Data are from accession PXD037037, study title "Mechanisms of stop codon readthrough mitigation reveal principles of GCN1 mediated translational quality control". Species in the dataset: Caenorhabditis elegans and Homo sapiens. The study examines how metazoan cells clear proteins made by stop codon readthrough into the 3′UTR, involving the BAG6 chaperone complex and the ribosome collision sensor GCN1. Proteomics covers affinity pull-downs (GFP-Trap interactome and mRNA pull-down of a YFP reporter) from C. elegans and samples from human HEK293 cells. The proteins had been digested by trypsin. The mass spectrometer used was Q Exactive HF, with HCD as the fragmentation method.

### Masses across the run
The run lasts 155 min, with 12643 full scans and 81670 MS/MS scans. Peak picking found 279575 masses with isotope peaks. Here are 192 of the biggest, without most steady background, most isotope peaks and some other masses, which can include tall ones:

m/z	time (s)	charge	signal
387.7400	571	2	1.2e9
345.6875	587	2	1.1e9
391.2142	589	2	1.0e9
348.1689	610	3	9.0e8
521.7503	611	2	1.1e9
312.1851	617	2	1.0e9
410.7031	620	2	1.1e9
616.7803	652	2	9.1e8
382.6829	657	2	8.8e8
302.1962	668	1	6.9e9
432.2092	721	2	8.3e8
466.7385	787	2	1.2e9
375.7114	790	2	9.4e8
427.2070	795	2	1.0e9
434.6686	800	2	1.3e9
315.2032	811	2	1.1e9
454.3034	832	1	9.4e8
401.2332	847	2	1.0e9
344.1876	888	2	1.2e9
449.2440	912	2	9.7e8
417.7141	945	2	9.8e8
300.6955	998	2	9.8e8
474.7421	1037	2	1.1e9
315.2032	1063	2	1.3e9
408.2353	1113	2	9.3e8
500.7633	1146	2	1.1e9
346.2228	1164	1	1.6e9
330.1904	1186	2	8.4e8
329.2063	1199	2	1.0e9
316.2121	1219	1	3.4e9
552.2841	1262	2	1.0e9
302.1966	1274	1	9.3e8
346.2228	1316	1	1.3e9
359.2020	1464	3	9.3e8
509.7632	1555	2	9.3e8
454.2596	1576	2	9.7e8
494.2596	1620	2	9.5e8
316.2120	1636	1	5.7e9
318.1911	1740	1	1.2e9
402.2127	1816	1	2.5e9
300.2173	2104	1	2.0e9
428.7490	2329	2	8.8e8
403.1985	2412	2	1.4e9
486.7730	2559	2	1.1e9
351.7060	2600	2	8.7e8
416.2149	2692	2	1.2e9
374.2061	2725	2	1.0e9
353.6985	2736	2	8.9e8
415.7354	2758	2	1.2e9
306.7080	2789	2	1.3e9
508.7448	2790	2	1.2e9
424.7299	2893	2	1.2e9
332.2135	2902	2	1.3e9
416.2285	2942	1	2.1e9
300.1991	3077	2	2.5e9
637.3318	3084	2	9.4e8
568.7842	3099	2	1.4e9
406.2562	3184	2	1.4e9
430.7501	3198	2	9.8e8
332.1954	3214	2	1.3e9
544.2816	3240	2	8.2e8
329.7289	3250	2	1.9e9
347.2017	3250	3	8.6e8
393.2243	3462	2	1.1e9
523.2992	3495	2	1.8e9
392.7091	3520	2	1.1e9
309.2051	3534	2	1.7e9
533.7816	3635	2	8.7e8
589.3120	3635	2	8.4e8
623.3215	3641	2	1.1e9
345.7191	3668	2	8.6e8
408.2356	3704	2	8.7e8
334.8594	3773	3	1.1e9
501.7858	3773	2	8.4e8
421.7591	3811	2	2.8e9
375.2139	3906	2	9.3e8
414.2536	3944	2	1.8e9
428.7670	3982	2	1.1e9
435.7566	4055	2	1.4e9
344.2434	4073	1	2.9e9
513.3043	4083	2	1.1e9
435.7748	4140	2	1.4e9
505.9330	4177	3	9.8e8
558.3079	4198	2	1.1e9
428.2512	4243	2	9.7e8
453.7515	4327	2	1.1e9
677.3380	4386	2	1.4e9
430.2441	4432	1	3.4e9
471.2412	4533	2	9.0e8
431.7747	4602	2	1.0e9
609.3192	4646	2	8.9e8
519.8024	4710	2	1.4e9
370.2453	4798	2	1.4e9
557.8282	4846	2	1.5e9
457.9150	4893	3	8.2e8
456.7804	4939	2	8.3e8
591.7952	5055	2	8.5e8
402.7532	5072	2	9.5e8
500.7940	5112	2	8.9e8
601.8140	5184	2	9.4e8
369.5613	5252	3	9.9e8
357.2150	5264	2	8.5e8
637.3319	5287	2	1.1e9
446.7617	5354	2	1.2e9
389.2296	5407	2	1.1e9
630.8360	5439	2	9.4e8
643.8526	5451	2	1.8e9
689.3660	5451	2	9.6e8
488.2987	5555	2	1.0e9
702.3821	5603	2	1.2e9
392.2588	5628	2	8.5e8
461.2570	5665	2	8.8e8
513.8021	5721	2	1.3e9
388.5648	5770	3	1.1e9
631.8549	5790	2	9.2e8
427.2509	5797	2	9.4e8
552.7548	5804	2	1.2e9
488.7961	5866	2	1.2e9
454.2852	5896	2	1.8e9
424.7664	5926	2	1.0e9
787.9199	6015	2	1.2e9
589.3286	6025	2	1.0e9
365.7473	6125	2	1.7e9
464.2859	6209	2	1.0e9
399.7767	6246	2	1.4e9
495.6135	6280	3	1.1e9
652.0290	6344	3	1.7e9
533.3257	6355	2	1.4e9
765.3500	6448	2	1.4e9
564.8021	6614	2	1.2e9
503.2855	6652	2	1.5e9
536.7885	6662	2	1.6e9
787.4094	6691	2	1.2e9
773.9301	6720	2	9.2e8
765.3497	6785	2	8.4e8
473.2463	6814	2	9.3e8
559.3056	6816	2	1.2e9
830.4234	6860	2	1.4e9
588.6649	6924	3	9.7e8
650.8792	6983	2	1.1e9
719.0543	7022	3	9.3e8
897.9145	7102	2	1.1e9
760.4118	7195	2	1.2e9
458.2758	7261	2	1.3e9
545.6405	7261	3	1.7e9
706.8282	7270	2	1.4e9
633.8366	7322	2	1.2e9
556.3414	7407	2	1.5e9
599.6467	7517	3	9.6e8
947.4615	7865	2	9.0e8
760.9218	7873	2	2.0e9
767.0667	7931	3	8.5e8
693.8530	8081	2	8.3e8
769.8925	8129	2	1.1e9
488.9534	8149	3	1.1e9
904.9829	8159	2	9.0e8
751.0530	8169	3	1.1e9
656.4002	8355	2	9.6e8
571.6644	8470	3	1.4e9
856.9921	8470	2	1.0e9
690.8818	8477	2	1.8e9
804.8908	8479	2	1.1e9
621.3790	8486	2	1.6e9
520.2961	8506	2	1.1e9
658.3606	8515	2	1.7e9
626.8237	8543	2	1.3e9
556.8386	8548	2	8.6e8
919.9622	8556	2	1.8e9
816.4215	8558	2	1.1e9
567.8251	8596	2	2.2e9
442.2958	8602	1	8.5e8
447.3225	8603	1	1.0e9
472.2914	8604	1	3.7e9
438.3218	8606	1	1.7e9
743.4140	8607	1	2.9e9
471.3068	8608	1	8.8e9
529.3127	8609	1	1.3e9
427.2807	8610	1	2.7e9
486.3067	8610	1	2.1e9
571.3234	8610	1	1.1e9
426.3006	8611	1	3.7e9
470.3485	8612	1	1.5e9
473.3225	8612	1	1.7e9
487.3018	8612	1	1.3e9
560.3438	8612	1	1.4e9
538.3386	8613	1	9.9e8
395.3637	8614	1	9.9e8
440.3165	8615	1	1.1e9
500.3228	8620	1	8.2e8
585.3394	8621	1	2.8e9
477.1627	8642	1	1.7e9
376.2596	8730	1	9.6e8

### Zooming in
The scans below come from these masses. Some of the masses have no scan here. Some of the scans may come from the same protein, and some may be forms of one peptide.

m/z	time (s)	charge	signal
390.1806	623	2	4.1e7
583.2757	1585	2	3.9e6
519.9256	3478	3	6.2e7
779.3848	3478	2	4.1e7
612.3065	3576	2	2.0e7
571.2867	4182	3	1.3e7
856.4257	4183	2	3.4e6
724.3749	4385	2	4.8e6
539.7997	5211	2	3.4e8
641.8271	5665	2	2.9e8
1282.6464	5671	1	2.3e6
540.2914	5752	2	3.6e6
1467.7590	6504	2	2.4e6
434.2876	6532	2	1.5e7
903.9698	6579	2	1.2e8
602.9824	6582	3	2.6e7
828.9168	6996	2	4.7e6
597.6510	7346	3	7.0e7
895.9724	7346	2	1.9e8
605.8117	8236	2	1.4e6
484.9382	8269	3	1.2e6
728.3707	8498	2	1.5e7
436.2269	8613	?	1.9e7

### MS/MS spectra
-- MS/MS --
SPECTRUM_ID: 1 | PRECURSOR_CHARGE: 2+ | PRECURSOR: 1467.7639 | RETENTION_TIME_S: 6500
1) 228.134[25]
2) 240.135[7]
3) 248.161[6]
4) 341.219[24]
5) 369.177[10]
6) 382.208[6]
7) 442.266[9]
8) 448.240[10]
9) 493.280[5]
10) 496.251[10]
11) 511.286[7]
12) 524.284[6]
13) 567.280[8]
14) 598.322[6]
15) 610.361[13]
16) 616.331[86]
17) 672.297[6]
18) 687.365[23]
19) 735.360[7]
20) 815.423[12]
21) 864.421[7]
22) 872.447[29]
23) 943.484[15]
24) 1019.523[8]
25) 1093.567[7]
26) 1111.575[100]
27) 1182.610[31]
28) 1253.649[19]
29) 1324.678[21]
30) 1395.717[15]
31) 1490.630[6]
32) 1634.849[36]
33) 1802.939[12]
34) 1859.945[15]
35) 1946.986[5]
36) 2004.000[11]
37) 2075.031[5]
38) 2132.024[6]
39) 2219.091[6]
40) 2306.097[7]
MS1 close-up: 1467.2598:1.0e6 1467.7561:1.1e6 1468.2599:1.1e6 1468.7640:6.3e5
Proposed sequence: unidentified

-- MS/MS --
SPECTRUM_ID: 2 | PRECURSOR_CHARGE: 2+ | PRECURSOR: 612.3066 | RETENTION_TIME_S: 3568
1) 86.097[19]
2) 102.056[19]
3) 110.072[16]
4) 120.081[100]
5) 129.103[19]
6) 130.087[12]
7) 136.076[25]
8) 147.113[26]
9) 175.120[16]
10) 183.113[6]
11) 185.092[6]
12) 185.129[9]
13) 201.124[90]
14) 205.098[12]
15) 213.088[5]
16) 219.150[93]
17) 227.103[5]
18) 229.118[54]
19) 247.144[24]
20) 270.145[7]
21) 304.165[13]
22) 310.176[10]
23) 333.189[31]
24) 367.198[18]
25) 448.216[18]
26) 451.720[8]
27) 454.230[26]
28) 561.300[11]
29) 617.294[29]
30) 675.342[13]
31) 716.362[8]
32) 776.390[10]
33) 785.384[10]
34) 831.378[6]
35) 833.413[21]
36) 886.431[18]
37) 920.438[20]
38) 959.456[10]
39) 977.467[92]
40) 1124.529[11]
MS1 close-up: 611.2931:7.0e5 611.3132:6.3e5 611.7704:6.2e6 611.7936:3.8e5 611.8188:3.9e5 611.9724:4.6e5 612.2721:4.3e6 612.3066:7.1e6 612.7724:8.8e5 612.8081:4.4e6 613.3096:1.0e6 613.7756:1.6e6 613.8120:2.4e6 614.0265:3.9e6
Proposed sequence: VFGSGTNLDSAR, probability 99%
Labelled peaks: y1 = 175.120, y3 = 333.189, y5 = 561.300, y6 = 675.342, y8 = 833.413, y9 = 920.438, y10 = 977.467, y11 = 1124.529, b2 = 247.144, b3 = 304.165, b5 = 448.216, b8 = 776.390, y9-H2O^2 = 451.720, y10-H2O = 959.456, a2 = 219.150, internal LD-CO = 201.124, internal FG = 205.098, internal LD = 229.118, imm L/I = 86.097, imm F = 120.081

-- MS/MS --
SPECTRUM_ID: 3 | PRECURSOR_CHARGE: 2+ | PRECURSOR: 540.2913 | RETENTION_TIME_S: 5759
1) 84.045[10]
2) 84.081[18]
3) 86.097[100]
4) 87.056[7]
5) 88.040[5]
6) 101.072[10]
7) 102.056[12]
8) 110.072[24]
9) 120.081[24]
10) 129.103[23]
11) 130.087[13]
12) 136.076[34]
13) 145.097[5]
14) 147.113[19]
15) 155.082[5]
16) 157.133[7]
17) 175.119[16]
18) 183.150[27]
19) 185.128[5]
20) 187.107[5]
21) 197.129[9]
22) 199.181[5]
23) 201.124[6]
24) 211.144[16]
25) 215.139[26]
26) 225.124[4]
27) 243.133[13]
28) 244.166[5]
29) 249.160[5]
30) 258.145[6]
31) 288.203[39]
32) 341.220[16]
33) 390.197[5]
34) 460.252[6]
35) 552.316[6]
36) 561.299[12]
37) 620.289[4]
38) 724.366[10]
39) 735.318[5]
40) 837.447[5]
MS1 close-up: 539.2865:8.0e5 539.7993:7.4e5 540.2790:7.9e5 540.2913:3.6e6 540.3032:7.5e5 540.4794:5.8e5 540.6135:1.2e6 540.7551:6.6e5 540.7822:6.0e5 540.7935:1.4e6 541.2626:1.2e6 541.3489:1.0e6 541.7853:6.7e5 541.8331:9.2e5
Proposed sequence: ELLYTGN(deam)LR, probability 99%
Labelled peaks: y1 = 175.119, y2 = 288.203, y4 = 460.252, y5 = 561.299, y6 = 724.366, y7 = 837.447, b2 = 243.133, b2-H2O = 225.124, a1 = 102.056, a2 = 215.139, imm E-H2O = 84.045, imm L/I = 86.097, imm Y = 136.076

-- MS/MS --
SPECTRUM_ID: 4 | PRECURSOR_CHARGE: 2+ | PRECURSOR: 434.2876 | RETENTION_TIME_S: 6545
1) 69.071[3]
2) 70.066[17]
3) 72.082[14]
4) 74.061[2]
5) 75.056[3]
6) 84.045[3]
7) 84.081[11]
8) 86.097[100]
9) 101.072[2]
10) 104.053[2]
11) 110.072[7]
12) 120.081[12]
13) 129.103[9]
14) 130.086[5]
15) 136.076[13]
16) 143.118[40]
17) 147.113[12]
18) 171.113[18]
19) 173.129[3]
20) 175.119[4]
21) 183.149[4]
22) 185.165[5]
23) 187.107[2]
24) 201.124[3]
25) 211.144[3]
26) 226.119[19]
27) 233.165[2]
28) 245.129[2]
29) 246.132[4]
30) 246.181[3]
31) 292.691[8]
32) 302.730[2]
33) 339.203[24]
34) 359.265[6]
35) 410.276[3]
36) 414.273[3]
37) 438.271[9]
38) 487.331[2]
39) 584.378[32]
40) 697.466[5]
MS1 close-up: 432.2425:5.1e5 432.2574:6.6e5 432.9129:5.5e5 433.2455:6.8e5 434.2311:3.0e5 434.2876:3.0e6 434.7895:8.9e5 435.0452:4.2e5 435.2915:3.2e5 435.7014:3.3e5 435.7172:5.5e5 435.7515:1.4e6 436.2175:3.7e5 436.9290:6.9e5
Proposed sequence: GIIPQLVK, probability 90%
Labelled peaks: y1 = 147.113, y2 = 246.181, y3 = 359.265, y5 = 584.378, y5^2 = 292.691, y6 = 697.466, b2 = 171.113, y1-H2O = 129.103, y1-NH3 = 130.086, a2 = 143.118, internal IP-CO = 183.149, internal IP = 211.144, internal PQ = 226.119, internal IPQ = 339.203, internal PQLV = 438.271, imm P = 70.066, imm V = 72.082, imm Q-NH3 = 84.045, imm K-NH3 = 84.081, imm L/I = 86.097, imm Q = 101.072

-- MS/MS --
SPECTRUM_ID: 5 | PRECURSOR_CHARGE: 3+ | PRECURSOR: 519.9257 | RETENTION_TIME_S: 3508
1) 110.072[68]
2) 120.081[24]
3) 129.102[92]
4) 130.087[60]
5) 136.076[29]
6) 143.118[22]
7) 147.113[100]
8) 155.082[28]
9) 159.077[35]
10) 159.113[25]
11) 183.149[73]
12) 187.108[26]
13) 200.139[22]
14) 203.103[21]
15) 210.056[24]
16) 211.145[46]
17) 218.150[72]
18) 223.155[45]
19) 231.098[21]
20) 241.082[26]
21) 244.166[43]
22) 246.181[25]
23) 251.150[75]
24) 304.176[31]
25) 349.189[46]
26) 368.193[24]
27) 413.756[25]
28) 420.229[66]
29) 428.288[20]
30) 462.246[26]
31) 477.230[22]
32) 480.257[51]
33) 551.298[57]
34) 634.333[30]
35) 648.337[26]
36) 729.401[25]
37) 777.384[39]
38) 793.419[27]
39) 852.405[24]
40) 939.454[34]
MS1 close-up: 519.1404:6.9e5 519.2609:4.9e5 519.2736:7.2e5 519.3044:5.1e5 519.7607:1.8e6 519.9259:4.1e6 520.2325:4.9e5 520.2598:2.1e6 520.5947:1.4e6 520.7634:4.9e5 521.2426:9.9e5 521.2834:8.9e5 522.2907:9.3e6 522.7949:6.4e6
Proposed sequence: HLASAATEEEVAMAK, probability 99%
Labelled peaks: y1 = 147.113, y2 = 218.150, y3 = 349.189, y4 = 420.229, y6 = 648.337, y7 = 777.384, b2 = 251.150, b5 = 480.257, b6 = 551.298, y1-H2O = 129.102, y1-NH3 = 130.087, y2-H2O = 200.139, b3-H2O = 304.176, b5-H2O = 462.246, b7-H2O = 634.333, a2 = 223.155, internal AS = 159.077, internal TE-CO = 203.103, internal TE = 231.098, imm H = 110.072

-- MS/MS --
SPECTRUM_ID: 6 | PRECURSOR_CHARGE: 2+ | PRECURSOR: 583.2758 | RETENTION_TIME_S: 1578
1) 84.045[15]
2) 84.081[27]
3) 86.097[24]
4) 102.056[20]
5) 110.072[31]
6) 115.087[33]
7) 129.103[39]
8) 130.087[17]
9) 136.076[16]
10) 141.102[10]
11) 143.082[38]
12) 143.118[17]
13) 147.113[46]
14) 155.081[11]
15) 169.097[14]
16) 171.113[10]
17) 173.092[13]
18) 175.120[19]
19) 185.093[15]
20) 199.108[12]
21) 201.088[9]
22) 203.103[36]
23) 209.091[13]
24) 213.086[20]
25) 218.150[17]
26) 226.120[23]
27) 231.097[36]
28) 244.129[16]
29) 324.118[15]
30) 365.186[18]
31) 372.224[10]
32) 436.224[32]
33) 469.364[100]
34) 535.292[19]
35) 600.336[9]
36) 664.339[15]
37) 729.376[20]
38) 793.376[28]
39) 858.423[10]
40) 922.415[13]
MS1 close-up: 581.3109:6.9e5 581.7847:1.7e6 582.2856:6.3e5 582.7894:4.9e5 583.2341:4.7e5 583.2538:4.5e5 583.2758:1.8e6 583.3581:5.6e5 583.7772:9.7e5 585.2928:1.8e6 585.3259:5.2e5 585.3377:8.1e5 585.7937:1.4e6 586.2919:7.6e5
Proposed sequence: AATEEEVAM(ox)AK, probability 99%
Labelled peaks: y1 = 147.113, y2 = 218.150, y3 = 365.186, y4 = 436.224, y5 = 535.292, y6 = 664.339, y7 = 793.376, y8 = 922.415, b2 = 143.082, b3 = 244.129, y1-H2O = 129.103, y1-NH3 = 130.087, y4-CH4SO = 372.224, y6-CH4SO = 600.336, y7-CH4SO = 729.376, y8-CH4SO = 858.423, b3-H2O = 226.120, a2 = 115.087, imm E-H2O = 84.045, imm K-NH3 = 84.081, imm E = 102.056

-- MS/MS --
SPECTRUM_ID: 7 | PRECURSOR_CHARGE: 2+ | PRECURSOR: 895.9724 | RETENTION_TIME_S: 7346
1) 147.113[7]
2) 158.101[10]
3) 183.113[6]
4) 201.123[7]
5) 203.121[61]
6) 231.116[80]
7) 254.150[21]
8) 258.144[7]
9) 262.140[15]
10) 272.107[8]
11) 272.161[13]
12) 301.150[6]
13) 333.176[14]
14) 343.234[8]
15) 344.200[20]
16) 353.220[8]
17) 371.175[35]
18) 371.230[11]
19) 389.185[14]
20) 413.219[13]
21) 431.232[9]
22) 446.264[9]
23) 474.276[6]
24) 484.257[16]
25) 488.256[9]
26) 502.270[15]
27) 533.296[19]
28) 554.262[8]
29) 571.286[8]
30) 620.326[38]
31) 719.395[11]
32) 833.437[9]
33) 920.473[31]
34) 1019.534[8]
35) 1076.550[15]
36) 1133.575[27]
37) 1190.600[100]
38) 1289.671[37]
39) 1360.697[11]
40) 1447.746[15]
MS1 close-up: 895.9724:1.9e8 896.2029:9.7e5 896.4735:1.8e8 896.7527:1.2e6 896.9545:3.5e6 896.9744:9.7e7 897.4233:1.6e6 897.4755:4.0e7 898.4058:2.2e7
Proposed sequence: MVLSAVGGGVSNVSSLADK, probability 99%
Labelled peaks: y1 = 147.113, y2 = 262.140, y3 = 333.176, y4 = 446.264, y5 = 533.296, y6 = 620.326, y7 = 719.395, y8 = 833.437, y9 = 920.473, y10 = 1019.534, y11 = 1076.550, y12 = 1133.575, y13 = 1190.600, y14 = 1289.671, y15 = 1360.697, y16 = 1447.746, b2 = 231.116, b3 = 344.200, b4 = 431.232, b5 = 502.270, b4-H2O = 413.219, b5-H2O = 484.257, a2 = 203.121, a5 = 474.276, internal LS-H2O = 183.113, internal LS = 201.123, internal LSA-H2O = 254.150, internal SAV = 258.144, internal LSA = 272.161, internal VSN = 301.150, internal VLSA = 371.230

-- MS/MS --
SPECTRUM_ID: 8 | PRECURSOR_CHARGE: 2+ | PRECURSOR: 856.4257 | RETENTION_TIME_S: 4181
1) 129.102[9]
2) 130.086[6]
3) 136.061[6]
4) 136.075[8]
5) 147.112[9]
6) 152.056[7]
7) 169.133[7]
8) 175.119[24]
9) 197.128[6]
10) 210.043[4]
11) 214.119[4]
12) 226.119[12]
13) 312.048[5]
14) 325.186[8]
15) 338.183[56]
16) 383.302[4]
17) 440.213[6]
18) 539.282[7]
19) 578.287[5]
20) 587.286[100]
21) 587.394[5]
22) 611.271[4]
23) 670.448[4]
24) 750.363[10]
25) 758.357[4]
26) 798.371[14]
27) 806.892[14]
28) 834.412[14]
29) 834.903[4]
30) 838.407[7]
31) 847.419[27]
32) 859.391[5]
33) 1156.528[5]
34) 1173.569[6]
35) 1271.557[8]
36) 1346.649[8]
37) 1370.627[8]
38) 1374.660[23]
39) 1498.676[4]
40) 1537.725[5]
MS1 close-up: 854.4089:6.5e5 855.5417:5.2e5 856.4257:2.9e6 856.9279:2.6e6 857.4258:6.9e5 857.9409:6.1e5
Proposed sequence: VPQVDGTRFTGSEYR, probability 99%
Labelled peaks: y1 = 175.119, y2 = 338.183, y5 = 611.271, y7 = 859.391, y10 = 1173.569, y10^2 = 587.286, y13^2 = 758.357, y14^2 = 806.892, b2 = 197.128, b3 = 325.186, b5 = 539.282, b13 = 1374.660, b14 = 1537.725, y10-NH3 = 1156.528, y11-NH3 = 1271.557, y12-NH3 = 1370.627, y13-NH3 = 1498.676, y14-NH3^2 = 798.371, b6-H2O = 578.287, a2 = 169.133, p-H2O^2 = 847.419, internal PQ = 226.119, internal PQVD = 440.213, imm Y = 136.075

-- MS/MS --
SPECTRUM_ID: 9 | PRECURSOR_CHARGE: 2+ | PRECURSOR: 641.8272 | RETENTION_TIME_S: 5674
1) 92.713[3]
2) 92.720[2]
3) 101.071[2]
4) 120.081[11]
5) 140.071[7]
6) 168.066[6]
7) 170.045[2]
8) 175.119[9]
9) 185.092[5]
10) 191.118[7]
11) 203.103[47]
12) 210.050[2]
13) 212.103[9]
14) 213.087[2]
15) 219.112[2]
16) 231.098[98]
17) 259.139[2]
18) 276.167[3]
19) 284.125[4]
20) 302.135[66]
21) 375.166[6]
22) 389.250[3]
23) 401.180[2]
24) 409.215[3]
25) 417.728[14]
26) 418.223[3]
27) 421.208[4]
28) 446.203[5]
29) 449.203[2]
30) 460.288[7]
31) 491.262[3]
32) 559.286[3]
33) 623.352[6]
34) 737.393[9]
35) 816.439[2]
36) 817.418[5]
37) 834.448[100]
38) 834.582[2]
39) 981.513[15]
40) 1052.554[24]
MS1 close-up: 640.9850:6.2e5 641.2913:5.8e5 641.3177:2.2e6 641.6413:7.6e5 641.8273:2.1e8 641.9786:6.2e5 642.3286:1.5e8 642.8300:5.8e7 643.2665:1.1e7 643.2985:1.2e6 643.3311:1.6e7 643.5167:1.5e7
Proposed sequence: TEAFPNYALTR, probability 99%
Labelled peaks: y1 = 175.119, y2 = 276.167, y3 = 389.250, y4 = 460.288, y5 = 623.352, y6 = 737.393, y7 = 834.448, y7^2 = 417.728, y8 = 981.513, y8^2 = 491.262, y9 = 1052.554, b2 = 231.098, b3 = 302.135, b4 = 449.203, y2-NH3 = 259.139, y7-H2O = 816.439, y7-NH3 = 817.418, y7-NH3^2 = 409.215, b2-H2O = 213.087, b3-H2O = 284.125, a2 = 203.103, a4 = 421.208, internal AF-CO = 191.118, internal PN = 212.103, internal AF = 219.112, internal PNY = 375.166, internal PNYA = 446.203, internal PNYAL = 559.286, imm F = 120.081

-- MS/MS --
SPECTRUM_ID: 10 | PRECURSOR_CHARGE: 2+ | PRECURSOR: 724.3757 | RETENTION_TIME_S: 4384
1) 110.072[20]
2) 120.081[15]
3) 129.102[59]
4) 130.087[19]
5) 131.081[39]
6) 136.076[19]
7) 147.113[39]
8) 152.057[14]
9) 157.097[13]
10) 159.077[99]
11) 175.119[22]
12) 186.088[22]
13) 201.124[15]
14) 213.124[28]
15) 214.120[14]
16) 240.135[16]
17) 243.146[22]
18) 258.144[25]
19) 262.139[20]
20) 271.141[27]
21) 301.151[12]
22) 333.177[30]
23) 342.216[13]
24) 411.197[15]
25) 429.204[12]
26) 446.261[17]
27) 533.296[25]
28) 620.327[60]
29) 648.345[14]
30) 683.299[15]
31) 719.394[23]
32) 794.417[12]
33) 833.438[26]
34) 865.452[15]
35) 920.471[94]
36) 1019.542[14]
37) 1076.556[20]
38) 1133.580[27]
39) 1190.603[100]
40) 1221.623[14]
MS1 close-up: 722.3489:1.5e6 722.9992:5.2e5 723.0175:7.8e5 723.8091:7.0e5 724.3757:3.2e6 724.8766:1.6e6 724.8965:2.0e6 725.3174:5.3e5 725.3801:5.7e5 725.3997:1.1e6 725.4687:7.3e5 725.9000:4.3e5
Relative to scan 7, this peptide measures about 343.19 Da lighter. Recurring here: scan 7's y6, y7, y8, y9, y10, y11, y12 and y13. Shifted by that mass: that scan's b5 to 159.077 (b2 here).
Proposed sequence: SAVGGGVSNVSSLADK, probability 99%
Labelled peaks: y1 = 147.113, y2 = 262.139, y3 = 333.177, y4 = 446.261, y5 = 533.296, y6 = 620.327, y7 = 719.394, y8 = 833.438, y9 = 920.471, y10 = 1019.542, y11 = 1076.556, y12 = 1133.580, y13 = 1190.603, b2 = 159.077, b3 = 258.144, y1-H2O = 129.102, y1-NH3 = 130.087, b3-H2O = 240.135, b6-H2O = 411.197, a2 = 131.081, internal VG = 157.097, internal SL = 201.124, internal NV = 214.120, internal VGGG = 271.141, internal VSN = 301.151

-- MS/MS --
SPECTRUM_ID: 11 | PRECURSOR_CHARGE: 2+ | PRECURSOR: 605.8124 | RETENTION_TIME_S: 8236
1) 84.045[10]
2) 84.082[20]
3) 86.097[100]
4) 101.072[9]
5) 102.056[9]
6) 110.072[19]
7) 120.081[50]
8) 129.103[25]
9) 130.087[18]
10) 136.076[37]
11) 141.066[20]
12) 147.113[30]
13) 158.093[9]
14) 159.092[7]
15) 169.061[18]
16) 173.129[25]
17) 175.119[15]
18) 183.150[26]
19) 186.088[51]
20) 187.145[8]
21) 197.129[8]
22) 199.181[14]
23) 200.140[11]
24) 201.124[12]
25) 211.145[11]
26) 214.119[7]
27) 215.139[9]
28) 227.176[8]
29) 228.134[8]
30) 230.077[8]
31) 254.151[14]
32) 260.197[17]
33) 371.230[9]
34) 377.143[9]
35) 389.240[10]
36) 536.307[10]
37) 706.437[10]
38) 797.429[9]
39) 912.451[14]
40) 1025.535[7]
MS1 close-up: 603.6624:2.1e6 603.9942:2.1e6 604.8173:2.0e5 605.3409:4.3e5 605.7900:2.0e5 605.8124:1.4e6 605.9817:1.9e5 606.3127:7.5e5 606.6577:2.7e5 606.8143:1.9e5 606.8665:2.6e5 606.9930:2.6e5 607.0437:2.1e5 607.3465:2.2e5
Proposed sequence: ANLDNFFELK, probability 99%
Labelled peaks: y1 = 147.113, y2 = 260.197, y3 = 389.240, y4 = 536.307, y6 = 797.429, y7 = 912.451, y8 = 1025.535, b2 = 186.088, y1-H2O = 129.103, y1-NH3 = 130.087, y3-H2O = 371.230, b2-NH3 = 169.061, a2 = 158.093, internal NL-CO = 200.140, internal NL = 228.134, internal DN = 230.077, internal DNF = 377.143, imm E-H2O = 84.045, imm K-NH3 = 84.082, imm L/I = 86.097, imm E = 102.056, imm F = 120.081

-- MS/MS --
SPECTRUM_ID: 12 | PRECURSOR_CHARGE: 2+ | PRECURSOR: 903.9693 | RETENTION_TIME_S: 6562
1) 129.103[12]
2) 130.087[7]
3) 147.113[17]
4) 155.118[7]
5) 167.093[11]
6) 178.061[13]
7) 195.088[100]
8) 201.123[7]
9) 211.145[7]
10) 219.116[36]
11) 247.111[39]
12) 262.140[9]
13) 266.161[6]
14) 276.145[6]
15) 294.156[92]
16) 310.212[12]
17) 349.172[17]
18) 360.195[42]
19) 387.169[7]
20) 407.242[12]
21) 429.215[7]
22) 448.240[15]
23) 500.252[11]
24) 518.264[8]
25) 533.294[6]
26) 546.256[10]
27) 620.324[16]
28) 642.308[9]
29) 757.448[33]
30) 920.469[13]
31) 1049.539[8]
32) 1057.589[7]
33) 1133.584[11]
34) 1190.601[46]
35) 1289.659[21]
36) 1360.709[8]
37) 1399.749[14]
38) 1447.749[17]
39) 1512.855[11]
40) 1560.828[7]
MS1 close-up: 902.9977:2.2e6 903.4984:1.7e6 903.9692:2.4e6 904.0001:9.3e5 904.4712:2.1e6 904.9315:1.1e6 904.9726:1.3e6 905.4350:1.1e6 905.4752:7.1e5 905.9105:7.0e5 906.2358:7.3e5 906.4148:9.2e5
Relative to scan 7, this peptide measures about 15.99 Da heavier. Recurring here: that scan's y5, y6, y9, y12, y13, y14, y15 and y16. Shifted by that mass: that scan's b2 to 247.111, b3 to 360.195, b5 to 518.264.
Proposed sequence: M(ox)VLSAVGGGVSNVSSLADK, probability 99%
Labelled peaks: y1 = 147.113, y2 = 262.140, y5 = 533.294, y6 = 620.324, y9 = 920.469, y12 = 1133.584, y13 = 1190.601, y14 = 1289.659, y15 = 1360.709, y16 = 1447.749, y17 = 1560.828, b2 = 247.111, b3 = 360.195, b5 = 518.264, y1-H2O = 129.103, y1-NH3 = 130.087, b4-H2O = 429.215, b5-H2O = 500.252, a2 = 219.116, internal LS = 201.123
Probably co-isolated: GHVIDQVAEVPLVVSDK (2+), giving b2 = 195.088, b3 = 294.156, y3 = 349.172, b4 = 407.242, y4 = 448.240, y7 = 757.448

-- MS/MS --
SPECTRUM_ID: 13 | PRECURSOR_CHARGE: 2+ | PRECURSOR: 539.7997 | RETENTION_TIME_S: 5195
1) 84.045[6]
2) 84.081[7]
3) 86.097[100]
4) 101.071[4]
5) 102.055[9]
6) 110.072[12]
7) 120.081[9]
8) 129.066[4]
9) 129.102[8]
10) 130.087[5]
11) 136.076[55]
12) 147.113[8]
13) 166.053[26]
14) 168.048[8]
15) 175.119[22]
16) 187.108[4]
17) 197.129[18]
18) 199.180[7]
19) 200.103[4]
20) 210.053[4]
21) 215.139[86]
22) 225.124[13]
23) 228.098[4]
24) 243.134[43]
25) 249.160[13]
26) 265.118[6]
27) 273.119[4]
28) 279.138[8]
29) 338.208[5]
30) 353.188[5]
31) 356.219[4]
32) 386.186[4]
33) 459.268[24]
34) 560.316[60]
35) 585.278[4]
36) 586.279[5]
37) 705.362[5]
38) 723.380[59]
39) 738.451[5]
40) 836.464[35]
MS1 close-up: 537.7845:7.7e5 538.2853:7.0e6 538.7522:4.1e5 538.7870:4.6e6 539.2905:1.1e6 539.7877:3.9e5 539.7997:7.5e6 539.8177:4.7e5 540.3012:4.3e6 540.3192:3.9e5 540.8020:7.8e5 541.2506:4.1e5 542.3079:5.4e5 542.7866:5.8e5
Compared with scan 3, this peptide measures about 0.98 Da lighter. Shared peaks include that scan's b2 and y1. Moved by the same mass: scan 3's y4 to 459.268, y5 to 560.316, y6 to 723.380, y7 to 836.464.
Proposed sequence: ELLYTGNLR, probability 99%
Labelled peaks: y1 = 175.119, y4 = 459.268, y5 = 560.316, y6 = 723.380, y7 = 836.464, b2 = 243.134, b3 = 356.219, y6-H2O^2 = 353.188, b2-H2O = 225.124, b3-H2O = 338.208, a1 = 102.055, a2 = 215.139, internal YT = 265.118, internal TGN = 273.119, imm E-H2O = 84.045, imm L/I = 86.097, imm Y = 136.076

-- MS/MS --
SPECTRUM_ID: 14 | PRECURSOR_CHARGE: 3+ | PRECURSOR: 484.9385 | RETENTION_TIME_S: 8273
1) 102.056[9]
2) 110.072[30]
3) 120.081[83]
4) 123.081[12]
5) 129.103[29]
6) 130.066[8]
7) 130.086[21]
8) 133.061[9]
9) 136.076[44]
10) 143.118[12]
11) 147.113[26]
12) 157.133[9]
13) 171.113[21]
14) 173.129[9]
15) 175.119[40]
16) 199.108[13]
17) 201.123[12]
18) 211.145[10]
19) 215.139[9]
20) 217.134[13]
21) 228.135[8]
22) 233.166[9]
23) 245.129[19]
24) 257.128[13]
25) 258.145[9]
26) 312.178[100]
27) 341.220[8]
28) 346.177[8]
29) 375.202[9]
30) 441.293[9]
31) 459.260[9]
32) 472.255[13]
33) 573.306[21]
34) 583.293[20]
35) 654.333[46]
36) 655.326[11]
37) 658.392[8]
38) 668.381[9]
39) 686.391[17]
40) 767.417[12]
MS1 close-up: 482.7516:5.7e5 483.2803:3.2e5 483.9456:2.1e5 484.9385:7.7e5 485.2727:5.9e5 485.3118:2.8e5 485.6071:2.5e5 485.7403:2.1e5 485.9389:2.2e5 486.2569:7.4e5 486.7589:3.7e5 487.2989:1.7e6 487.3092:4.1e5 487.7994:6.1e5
Proposed sequence: TPFLNILAVGDHR, probability 99%
Labelled peaks: y1 = 175.119, y2 = 312.178, y5 = 583.293, y6 = 654.333, y7 = 767.417, b2 = 199.108, b3 = 346.177, b4 = 459.260, b5 = 573.306, b6 = 686.391, b6-H2O = 668.381, a2 = 171.113, a6 = 658.392, internal PF-CO = 217.134, internal LN = 228.135, internal PF = 245.129, internal LNI = 341.220, internal FLN = 375.202, internal PFLN = 472.255, imm H = 110.072, imm F = 120.081

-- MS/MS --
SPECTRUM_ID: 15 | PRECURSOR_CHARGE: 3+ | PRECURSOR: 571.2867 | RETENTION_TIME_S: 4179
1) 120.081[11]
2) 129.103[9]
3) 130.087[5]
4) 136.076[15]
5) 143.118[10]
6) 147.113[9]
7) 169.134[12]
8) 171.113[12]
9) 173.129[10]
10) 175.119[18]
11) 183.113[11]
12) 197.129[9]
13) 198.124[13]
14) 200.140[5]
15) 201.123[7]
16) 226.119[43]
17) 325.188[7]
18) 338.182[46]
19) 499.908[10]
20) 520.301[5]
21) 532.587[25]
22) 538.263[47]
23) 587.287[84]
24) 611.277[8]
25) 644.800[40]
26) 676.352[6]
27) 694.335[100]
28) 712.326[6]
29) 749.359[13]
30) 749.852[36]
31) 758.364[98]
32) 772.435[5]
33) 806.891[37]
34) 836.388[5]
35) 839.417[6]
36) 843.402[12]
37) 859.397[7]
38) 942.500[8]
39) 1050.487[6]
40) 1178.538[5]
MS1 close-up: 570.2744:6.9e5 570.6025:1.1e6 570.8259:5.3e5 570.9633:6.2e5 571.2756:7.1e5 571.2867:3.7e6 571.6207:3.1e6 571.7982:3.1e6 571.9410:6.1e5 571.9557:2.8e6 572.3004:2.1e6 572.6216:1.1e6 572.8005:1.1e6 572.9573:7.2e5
Same neutral mass as scan 8, at another charge and at about the same time. The peaks in common include that scan's b3, y1, y2, y5, y7, y10^2, y13^2 and y14^2.
Proposed sequence: VPQVDGTRFTGSEYR, probability 99%
Labelled peaks: y1 = 175.119, y2 = 338.182, y5 = 611.277, y6 = 712.326, y7 = 859.397, y10^2 = 587.287, y11^2 = 644.800, y12^2 = 694.335, y13^2 = 758.364, y14^2 = 806.891, y14^3 = 538.263, b2 = 197.129, b3 = 325.188, y13-H2O^2 = 749.359, y13-NH3^2 = 749.852, a2 = 169.134, internal PQ-CO = 198.124, internal PQ = 226.119, imm F = 120.081, imm Y = 136.076

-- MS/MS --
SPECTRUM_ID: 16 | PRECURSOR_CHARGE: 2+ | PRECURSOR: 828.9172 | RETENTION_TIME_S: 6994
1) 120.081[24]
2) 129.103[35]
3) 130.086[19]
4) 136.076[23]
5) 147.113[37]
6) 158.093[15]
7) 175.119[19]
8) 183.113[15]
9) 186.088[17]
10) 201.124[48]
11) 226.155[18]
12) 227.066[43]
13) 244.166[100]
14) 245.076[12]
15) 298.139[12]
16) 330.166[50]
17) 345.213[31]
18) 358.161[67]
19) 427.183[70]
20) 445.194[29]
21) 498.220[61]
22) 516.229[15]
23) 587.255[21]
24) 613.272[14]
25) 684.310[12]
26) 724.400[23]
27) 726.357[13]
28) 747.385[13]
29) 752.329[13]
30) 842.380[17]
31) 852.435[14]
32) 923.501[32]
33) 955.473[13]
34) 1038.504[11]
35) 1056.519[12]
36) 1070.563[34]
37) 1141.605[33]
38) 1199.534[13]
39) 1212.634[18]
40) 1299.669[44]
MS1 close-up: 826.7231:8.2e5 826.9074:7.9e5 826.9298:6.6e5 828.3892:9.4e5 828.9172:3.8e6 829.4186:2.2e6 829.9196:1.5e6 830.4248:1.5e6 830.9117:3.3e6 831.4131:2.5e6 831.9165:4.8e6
Proposed sequence: (ac)-SDISAAFAQHEITPK, probability 99%
Labelled peaks: y1 = 147.113, y2 = 244.166, y3 = 345.213, y6 = 724.400, y8 = 923.501, y9 = 1070.563, y10 = 1141.605, y11 = 1212.634, y12 = 1299.669, b2 = 245.076, b3 = 358.161, b4 = 445.194, b5 = 516.229, b11 = 1199.534, y1-H2O = 129.103, y1-NH3 = 130.086, y2-H2O = 226.155, b2-H2O = 227.066, b4-H2O = 427.183, b5-H2O = 498.220, a3 = 330.166, internal IS-H2O = 183.113, internal IS = 201.124, imm F = 120.081

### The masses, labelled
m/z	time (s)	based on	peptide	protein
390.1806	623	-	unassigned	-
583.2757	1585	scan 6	AATEEEVAM(ox)AK	ucr-1
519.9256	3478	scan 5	HLASAATEEEVAMAK	ucr-1
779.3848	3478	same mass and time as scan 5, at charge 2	HLASAATEEEVAMAK	ucr-1
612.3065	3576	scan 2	VFGSGTNLDSAR	ldh-1
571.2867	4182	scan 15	VPQVDGTRFTGSEYR	ucr-1
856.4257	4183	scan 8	VPQVDGTRFTGSEYR	ucr-1
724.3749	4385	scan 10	SAVGGGVSNVSSLADK	ucr-1
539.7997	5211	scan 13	ELLYTGNLR	ucr-1
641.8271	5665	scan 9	TEAFPNYALTR	ucr-1
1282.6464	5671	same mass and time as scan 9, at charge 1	TEAFPNYALTR	ucr-1
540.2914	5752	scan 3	ELLYTGN(deam)LR	ucr-1
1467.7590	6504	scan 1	unassigned	-
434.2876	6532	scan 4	GIIPQLVK	ldh-1
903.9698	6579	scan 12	M(ox)VLSAVGGGVSNVSSLADK	ucr-1
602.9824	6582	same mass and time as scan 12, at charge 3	M(ox)VLSAVGGGVSNVSSLADK	ucr-1
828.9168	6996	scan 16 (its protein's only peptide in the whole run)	(ac)-SDISAAFAQHEITPK	Phosphatidylethanolamine-binding protein (Q9XW37) (rests on one peptide)
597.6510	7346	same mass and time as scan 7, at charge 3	MVLSAVGGGVSNVSSLADK	ucr-1
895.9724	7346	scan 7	MVLSAVGGGVSNVSSLADK	ucr-1
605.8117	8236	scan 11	ANLDNFFELK	F37A4.4
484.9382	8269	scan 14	TPFLNILAVGDHR	F37A4.4
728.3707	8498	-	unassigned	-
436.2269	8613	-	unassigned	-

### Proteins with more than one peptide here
- Scans 2 and 4: 2 peptides of L-lactate dehydrogenase (ldh-1, Q27888). These scans cover residues 119-126 and 158-169 of its 333 residues.
- Scans 3, 5, 6, 7, 8, 9, 10, 12, 13 and 15: 7 peptides of Cytochrome b-c1 complex subunit 1, mitochondrial (ucr-1, P98080). These scans cover residues 219-237, 250-264, 369-383, 407-415 and 453-463 of its 471 residues.
- Scans 11 and 14: 2 peptides of Ankyrin repeat-containing protein F37A4.4 (F37A4.4, P41882). These scans cover residues 245-257 and 546-555 of its 1163 residues.